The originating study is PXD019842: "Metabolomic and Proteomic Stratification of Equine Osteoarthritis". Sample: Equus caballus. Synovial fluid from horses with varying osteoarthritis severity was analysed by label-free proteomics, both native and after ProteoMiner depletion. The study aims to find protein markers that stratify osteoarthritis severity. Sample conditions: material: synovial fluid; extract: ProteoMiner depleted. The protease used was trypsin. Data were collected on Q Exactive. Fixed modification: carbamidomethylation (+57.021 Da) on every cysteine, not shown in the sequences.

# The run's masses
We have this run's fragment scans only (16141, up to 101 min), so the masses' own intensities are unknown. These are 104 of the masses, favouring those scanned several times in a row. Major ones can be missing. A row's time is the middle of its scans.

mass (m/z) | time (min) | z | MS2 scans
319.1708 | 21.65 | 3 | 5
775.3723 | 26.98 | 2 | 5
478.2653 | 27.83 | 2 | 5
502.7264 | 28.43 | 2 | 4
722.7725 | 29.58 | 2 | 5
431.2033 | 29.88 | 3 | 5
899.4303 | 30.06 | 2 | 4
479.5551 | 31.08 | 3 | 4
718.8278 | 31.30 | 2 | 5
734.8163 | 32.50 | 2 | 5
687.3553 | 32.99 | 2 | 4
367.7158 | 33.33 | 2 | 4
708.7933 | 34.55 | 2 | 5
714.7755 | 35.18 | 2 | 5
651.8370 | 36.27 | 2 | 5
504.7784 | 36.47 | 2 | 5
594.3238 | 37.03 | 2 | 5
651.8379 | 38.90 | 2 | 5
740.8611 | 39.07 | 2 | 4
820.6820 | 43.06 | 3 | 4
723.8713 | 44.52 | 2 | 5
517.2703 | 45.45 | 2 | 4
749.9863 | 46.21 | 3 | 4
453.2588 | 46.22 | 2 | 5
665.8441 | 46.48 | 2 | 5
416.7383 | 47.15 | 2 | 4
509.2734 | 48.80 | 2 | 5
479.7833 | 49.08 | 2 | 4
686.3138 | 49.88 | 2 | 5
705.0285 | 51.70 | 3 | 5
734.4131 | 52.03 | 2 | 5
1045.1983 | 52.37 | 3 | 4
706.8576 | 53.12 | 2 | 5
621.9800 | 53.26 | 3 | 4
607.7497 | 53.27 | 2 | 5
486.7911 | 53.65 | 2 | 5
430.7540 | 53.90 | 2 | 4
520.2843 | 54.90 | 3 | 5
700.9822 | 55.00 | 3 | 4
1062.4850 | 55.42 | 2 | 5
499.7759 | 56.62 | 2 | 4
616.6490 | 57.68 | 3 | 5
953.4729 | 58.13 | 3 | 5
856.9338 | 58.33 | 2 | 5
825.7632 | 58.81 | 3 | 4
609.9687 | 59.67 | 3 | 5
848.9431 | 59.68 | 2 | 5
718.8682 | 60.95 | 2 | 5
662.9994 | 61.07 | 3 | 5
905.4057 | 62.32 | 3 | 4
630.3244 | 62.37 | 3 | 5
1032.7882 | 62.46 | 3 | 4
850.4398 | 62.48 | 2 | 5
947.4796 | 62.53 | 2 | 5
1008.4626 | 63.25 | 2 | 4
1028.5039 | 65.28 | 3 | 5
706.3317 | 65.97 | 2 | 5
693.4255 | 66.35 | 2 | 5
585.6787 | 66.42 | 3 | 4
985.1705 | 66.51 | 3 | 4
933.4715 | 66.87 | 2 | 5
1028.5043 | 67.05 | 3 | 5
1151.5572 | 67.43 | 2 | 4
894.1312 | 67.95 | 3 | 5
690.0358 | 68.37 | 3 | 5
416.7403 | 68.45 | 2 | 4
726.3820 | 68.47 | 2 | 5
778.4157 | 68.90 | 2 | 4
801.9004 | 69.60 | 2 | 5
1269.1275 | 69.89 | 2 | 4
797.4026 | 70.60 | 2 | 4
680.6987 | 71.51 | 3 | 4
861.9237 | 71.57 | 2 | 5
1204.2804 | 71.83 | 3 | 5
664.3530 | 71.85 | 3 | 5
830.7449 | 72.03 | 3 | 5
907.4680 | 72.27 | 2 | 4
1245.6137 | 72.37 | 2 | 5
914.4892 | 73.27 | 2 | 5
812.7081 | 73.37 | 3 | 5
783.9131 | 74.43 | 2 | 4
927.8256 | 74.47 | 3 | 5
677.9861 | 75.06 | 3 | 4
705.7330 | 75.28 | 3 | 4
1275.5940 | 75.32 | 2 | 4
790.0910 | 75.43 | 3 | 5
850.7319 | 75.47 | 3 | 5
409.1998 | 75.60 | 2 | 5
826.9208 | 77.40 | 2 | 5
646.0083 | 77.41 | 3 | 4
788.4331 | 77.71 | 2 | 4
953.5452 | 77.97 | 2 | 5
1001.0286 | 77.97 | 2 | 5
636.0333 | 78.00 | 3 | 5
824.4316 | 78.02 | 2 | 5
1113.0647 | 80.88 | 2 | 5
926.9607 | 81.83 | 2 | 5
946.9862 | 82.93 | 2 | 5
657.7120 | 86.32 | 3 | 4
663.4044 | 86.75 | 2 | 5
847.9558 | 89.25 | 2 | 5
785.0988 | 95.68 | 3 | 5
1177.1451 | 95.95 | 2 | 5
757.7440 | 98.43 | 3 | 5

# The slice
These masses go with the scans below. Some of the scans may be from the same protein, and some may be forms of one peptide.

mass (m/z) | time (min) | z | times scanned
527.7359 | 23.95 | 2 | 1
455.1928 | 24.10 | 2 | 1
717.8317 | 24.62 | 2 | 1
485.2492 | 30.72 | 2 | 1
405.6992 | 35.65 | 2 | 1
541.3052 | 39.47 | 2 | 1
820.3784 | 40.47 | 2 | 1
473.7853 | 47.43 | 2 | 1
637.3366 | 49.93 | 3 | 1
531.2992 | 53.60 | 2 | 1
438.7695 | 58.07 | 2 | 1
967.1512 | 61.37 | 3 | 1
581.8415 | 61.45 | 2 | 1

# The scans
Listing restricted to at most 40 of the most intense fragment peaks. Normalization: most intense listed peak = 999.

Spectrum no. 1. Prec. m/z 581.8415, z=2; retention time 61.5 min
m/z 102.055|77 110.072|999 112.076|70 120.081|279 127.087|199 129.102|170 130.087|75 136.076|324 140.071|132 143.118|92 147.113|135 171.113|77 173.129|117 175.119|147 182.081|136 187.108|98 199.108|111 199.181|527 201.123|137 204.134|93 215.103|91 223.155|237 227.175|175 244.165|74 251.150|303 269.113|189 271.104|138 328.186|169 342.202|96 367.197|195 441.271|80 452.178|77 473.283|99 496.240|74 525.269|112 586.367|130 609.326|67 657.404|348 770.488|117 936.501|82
Proposed peptide: LIDVILEYGK
Reliability: 0.99
Protein: Apolipoprotein B (APOB, A0A3Q2HRX3)
Annotation: imm E (102.055), y1-H2O (129.102), y1-NH3 (130.087), imm Y (136.076), y1 (147.113), y2-NH3 (187.108), a2 (199.181), y2 (204.134), b2 (227.175), internal-IDV (328.186), b3 (342.202), y3 (367.197), b4 (441.271), y4 (496.240), y5 (609.326), y8 (936.501)

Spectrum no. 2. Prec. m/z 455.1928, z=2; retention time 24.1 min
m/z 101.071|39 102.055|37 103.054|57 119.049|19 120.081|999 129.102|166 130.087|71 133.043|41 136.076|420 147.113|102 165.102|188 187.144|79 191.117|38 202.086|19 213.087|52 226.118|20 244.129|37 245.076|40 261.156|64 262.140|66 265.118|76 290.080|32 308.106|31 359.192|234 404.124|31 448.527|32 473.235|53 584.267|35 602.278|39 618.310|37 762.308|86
Proposed peptide: FCENPDK
Reliability: 0.99
Protein: Coagulation factor V (F5, F7DZ01)
Annotation: imm E (102.055), imm F (120.081), y1-H2O (129.102), y1-NH3 (130.087), imm C(cam) (133.043), y1 (147.113), internal-PD (213.087), y2-H2O (244.129), y2 (262.140), internal-CE (290.080), b2 (308.106), y3 (359.192), internal-CEN (404.124), y4 (473.235), y5-H2O (584.267), y5 (602.278), y6 (762.308)

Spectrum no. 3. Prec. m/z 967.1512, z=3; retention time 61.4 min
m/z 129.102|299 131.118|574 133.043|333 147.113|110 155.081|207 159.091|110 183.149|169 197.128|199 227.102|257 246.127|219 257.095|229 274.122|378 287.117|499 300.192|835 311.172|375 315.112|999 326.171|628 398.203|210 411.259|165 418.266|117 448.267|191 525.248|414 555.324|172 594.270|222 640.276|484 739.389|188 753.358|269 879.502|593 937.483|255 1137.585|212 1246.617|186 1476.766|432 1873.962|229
Proposed peptide: ICPGCPIDIPVNSPELEEPLNHSIAK
Reliability: 0.90
Protein: Thiol proteinase inhibitor (KNG1, A0A5F5PUE2)
Annotation: y1-H2O (129.102), imm C(cam) (133.043), y1 (147.113), a2 (246.127), b2 (274.122), internal-PVN (311.172), internal-CPG (315.112), internal-PID (326.171), internal-PVNS (398.203), y4 (418.266), internal-PGCPI (525.248), y5 (555.324), internal-PGCPID (640.276), y8 (879.502), y17²⁺ (937.483), y10 (1137.585), y13 (1476.766), y17 (1873.962)

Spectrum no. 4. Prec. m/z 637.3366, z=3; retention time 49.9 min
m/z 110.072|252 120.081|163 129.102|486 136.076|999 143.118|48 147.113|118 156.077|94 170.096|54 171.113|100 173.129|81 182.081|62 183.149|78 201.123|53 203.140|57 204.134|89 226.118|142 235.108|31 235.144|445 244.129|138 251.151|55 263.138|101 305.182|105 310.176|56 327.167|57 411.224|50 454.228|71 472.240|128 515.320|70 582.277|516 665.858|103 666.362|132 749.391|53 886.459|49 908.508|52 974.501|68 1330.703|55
Proposed peptide: YVAVM[Oxidation]PPHIAGDQPLTGK
Reliability: 0.90
Protein: Biliverdin reductase B (BLVRB, F7D2D9)
Annotation: imm H (110.072), y1-H2O (129.102), imm Y (136.076), internal-VA-CO (143.118), y1 (147.113), internal-VA (171.113), y4-NH3²⁺ (201.123), y2 (204.134), internal-QP (226.118), a2 (235.144), internal-HI (251.151), b2 (263.138), y3 (305.182), internal-DQPL (454.228), y5 (515.320), y13²⁺ (665.858), y13²⁺ isotope (666.362), y9 (886.459), y13 (1330.703)

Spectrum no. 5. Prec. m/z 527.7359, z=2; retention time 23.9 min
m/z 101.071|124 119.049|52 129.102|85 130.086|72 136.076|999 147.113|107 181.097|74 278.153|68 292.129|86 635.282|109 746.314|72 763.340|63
Proposed peptide: GAYQNNEMK
Reliability: 0.99
Protein: Apolipoprotein B (APOB, A0A3Q2HRX3)
Annotation: a2 (101.071), y1-H2O (129.102), y1-NH3 (130.086), imm Y (136.076), y1 (147.113), y2 (278.153), b3 (292.129), y5 (635.282), y6-NH3 (746.314), y6 (763.340)

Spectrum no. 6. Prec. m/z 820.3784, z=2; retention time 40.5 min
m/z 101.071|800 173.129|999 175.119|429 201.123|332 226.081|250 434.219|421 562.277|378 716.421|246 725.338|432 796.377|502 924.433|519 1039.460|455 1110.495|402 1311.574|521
Proposed peptide: SLQNSADQAYQGAMR
Reliability: 0.99
Protein: Apolipoprotein B (APOB, A0A3Q2HRX3)
Annotation: imm Q (101.071), a2 (173.129), y1 (175.119), b2 (201.123), y4 (434.219), y5 (562.277), y6 (725.338), y7 (796.377), y8 (924.433), y9 (1039.460), y10 (1110.495), y12 (1311.574)

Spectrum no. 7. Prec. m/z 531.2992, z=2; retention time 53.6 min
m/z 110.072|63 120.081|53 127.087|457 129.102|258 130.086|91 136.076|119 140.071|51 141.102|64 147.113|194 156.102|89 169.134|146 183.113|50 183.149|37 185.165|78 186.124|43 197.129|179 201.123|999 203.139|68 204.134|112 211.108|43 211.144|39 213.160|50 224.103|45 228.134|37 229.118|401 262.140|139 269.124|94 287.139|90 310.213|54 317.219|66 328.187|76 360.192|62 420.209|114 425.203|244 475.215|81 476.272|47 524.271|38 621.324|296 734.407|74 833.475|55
Proposed peptide: DIVLPVYDK
Reliability: 0.99
Protein: Apolipoprotein B (APOB, A0A3Q2HRX3)
Annotation: y1-H2O (129.102), y1-NH3 (130.086), imm Y (136.076), y1 (147.113), internal-PV-CO (169.134), internal-LP-CO (183.149), internal-IV-CO (185.165), internal-PV (197.129), a2 (201.123), b2-H2O (211.108), internal-LP (211.144), internal-IV (213.160), b2 (229.118), y2 (262.140), internal-VLP (310.213), b3 (328.187), internal-PVY (360.192), y3 (425.203), internal-PVYD (475.215), y4 (524.271), y5 (621.324), y6 (734.407), y7 (833.475)

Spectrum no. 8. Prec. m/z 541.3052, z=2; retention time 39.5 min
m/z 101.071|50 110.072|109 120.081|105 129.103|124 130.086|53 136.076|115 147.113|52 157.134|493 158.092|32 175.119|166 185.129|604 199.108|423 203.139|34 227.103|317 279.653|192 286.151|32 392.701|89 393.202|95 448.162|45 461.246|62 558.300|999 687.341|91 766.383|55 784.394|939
Proposed peptide: ALIPEPSAQR
Reliability: 0.99
Protein: Apolipoprotein B (APOB, A0A3Q2HRX3)
Annotation: imm Q (101.071), a2 (157.134), y1-NH3 (158.092), y1 (175.119), b2 (185.129), internal-PE-CO (199.108), internal-PE (227.103), y5²⁺ (279.653), y2-NH3 (286.151), y7²⁺ (392.701), y4 (461.246), y5 (558.300), y6 (687.341), y7-H2O (766.383), y7 (784.394)

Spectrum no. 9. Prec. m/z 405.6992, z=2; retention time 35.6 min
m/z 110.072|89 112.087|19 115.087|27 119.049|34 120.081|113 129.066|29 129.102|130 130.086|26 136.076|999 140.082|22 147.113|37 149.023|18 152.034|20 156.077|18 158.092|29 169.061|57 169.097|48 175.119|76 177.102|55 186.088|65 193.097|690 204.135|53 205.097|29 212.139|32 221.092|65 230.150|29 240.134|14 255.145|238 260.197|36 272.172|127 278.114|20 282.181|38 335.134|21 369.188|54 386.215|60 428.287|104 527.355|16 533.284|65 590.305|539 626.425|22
Proposed peptide: GYGFNPR
Reliability: 0.98
Protein: Apolipoprotein B (APOB, A0A3Q2HRX3)
Annotation: imm R-NH3 (112.087), imm F (120.081), imm Y (136.076), y1-NH3 (158.092), y1 (175.119), internal-GF-CO (177.102), a2 (193.097), internal-GF (205.097), b2 (221.092), y2-NH3 (255.145), y2 (272.172), b3 (278.114), y3-NH3 (369.188), y3 (386.215), y4 (533.284), y5 (590.305)

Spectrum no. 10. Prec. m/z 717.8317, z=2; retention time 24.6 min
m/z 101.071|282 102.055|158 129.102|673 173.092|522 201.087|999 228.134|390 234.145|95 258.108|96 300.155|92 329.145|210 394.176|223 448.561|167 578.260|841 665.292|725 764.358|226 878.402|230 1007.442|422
Proposed peptide: AEVQENVSPSCSK
Reliability: 0.99
Protein: Apolipoprotein B (APOB, A0A3Q2HRX3)
Annotation: imm Q (101.071), imm E (102.055), y1-H2O (129.102), a2 (173.092), b2 (201.087), internal-VQ (228.134), y2 (234.145), internal-QE (258.108), b3 (300.155), y3 (394.176), y5 (578.260), y6 (665.292), y7 (764.358), y8 (878.402), y9 (1007.442)

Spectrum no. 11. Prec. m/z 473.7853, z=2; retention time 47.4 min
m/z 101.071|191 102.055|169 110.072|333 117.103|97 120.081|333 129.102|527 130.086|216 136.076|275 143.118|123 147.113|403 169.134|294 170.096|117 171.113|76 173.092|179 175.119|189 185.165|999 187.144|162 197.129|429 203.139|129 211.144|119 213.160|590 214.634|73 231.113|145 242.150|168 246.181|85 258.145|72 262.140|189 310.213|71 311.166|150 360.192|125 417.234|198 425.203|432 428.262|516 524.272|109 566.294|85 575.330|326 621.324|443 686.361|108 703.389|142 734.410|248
Relative to scan 7, this peptide measures about 115.03 Da lighter. Recurring here: that scan's y1, y2, y3, y4, y5 and y6. Moved by the same mass: that scan's b3 to 213.160 (b2 here).
Proposed peptide: IVLPVYDK
Reliability: 0.99
Protein: Apolipoprotein B (APOB, A0A3Q2HRX3)
Annotation: y1-H2O (129.102), y1-NH3 (130.086), imm Y (136.076), y1 (147.113), internal-PV-CO (169.134), a2 (185.165), internal-PV (197.129), internal-LP (211.144), b2 (213.160), y2 (262.140), internal-VLP (310.213), y5²⁺ (311.166), internal-PVY (360.192), y3 (425.203), y4 (524.272), y5 (621.324), y6 (734.410)

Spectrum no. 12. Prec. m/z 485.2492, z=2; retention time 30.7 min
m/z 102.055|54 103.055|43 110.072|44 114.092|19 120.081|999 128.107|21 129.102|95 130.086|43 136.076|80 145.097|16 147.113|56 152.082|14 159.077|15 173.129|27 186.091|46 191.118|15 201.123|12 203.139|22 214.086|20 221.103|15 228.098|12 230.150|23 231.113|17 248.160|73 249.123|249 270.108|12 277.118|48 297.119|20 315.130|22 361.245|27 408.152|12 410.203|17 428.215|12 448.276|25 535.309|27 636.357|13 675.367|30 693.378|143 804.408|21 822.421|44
Proposed peptide: FEGTSSLTK
Reliability: 0.99
Protein: Apolipoprotein B (APOB, A0A3Q2HRX3)
Annotation: imm E (102.055), imm F (120.081), y1-H2O (129.102), y1-NH3 (130.086), y1 (147.113), internal-GT (159.077), internal-SL-CO (173.129), internal-SL (201.123), y2-H2O (230.150), y2 (248.160), a2 (249.123), b2 (277.118), y3 (361.245), y4 (448.276), y5 (535.309), y6 (636.357), y7-H2O (675.367), y7 (693.378), y8-H2O (804.408), y8 (822.421)

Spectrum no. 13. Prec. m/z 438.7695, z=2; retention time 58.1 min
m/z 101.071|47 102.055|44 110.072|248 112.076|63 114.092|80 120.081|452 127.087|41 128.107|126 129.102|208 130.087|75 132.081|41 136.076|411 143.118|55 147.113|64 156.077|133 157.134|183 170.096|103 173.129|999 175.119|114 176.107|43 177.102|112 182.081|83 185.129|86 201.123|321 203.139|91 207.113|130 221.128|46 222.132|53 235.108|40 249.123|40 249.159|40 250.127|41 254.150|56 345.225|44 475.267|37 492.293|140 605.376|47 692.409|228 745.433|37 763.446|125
Proposed peptide: LASLFGIR
Reliability: 0.99
Protein: Coagulation factor V (F5, F7DZ01)
Annotation: imm F (120.081), a2 (157.134), y1 (175.119), b2 (185.129), b3-H2O (254.150), y3 (345.225), y4-NH3 (475.267), y4 (492.293), y5 (605.376), y6 (692.409), y7-H2O (745.433), y7 (763.446)

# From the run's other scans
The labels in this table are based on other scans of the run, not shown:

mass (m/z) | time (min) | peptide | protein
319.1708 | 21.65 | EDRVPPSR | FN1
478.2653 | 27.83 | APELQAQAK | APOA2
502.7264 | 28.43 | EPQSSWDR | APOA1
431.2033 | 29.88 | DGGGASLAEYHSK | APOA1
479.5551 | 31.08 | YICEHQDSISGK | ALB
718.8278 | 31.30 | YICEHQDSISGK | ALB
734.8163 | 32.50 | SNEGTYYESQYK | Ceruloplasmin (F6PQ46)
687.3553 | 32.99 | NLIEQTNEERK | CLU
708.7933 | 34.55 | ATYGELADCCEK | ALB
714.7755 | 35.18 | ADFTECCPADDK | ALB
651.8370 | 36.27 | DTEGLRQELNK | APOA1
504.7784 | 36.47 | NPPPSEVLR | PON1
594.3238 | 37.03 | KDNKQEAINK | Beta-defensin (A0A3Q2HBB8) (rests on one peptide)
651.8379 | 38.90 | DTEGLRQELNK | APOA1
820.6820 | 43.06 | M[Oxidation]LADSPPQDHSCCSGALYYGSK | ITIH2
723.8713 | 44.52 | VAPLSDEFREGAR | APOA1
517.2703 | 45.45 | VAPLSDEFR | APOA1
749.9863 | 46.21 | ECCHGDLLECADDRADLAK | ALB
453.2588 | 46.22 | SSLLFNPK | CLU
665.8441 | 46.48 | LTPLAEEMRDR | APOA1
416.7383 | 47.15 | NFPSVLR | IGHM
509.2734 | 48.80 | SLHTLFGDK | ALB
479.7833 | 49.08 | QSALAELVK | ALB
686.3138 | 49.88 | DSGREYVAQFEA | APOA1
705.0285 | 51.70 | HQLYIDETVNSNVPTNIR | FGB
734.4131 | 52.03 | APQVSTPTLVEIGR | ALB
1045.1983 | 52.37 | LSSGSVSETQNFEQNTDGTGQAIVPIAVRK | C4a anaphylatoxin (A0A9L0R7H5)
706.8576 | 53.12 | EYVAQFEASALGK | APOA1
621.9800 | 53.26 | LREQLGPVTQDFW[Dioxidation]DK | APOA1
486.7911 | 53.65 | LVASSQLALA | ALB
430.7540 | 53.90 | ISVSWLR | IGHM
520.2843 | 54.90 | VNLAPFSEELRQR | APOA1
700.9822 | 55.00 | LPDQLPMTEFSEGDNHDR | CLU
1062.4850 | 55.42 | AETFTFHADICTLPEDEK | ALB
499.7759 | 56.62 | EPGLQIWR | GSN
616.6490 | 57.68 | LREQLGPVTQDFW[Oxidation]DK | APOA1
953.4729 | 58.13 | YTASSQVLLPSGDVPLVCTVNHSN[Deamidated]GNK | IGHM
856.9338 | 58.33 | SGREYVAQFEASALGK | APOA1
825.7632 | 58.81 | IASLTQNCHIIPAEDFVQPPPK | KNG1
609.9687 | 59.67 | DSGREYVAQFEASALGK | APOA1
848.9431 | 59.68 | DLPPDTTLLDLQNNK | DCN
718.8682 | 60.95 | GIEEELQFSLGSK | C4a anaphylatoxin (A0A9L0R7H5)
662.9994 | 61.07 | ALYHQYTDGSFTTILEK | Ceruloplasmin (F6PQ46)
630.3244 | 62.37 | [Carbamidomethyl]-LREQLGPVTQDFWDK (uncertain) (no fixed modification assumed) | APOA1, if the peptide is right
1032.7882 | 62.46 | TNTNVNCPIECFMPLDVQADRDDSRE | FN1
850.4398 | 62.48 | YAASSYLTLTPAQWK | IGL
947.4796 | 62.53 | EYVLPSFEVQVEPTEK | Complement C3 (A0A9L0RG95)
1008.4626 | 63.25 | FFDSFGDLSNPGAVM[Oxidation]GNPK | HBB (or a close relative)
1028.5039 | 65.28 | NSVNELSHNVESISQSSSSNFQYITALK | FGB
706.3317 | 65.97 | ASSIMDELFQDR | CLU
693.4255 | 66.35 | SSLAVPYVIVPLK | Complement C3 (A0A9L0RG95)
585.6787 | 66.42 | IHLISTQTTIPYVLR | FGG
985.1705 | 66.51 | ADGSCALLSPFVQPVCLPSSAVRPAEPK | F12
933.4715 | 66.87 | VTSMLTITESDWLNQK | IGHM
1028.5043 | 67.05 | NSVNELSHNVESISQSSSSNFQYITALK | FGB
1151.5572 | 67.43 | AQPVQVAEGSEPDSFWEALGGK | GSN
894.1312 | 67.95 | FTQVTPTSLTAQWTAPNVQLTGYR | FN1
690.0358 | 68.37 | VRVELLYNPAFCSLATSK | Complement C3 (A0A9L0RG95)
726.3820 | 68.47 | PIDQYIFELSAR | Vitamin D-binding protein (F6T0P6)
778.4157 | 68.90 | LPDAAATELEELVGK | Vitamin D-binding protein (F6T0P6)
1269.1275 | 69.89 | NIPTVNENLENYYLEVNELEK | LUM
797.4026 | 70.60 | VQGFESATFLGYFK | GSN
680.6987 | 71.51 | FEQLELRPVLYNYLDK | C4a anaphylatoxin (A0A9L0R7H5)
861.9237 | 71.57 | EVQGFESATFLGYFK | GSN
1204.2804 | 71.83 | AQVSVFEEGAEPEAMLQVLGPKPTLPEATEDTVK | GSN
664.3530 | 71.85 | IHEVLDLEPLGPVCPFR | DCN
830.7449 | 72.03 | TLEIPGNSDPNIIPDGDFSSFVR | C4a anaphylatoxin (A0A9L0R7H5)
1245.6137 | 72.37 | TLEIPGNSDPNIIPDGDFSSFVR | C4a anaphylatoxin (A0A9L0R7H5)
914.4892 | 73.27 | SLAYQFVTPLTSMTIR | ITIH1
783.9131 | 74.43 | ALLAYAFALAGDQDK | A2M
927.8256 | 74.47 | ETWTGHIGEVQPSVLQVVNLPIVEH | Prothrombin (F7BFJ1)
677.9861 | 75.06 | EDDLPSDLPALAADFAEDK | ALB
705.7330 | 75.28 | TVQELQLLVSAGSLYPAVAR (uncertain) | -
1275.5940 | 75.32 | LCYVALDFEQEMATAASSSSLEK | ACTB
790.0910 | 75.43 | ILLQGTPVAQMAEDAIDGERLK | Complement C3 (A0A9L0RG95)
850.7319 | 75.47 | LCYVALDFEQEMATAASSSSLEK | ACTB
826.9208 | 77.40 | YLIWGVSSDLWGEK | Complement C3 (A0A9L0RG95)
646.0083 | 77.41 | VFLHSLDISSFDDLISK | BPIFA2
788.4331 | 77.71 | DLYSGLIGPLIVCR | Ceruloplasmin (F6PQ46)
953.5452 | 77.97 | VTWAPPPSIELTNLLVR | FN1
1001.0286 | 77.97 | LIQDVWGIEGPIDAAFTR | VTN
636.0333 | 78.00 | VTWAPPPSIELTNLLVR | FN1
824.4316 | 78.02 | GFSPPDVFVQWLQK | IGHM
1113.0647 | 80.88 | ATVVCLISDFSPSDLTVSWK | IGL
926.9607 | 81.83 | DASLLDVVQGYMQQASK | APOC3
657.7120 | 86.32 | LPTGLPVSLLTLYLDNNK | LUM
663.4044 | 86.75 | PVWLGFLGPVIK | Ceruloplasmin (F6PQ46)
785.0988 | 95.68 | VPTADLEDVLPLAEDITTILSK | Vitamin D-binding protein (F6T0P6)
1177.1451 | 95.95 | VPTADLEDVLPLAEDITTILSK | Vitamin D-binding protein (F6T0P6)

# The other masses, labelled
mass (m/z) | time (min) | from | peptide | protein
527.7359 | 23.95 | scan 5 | GAYQNNEMK | APOB
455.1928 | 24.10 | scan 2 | FCENPDK | Coagulation factor V (F7DZ01)
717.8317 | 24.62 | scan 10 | AEVQENVSPSCSK | APOB
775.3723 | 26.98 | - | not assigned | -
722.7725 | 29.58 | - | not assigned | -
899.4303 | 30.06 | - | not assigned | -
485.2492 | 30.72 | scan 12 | FEGTSSLTK | APOB
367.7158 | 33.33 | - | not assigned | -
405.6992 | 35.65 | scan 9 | GYGFNPR | APOB
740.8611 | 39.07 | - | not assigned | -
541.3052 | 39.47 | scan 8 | ALIPEPSAQR | APOB
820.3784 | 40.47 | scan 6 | SLQNSADQAYQGAMR | APOB
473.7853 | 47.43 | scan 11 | IVLPVYDK | APOB
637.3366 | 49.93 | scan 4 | YVAVM[Oxidation]PPHIAGDQPLTGK | BLVRB
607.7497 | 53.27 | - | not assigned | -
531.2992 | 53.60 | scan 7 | DIVLPVYDK | APOB
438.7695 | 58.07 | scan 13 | LASLFGIR | Coagulation factor V (F7DZ01)
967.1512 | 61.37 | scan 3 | ICPGCPIDIPVNSPELEEPLNHSIAK | KNG1
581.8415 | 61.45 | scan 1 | LIDVILEYGK | APOB
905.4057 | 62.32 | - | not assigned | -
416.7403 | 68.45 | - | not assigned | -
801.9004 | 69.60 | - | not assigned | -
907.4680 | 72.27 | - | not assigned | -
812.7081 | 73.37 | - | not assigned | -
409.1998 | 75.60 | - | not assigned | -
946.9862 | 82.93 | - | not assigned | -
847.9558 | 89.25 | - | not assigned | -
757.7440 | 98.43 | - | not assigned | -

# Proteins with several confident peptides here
- Scans 1, 5, 6, 7, 8, 9, 10, 11 and 12: 9 peptides of Apolipoprotein B (APOB, A0A3Q2HRX3). These scans cover residues 24-36, 97-103, 411-420, 1823-1831, 3373-3381, 3666-3674, 4095-4109 and 4260-4269 of its 4562 residues.
- Scans 2 and 13: 2 peptides of Coagulation factor V (F5, F7DZ01). These scans cover residues 565-571 and 730-737 of its 2266 residues.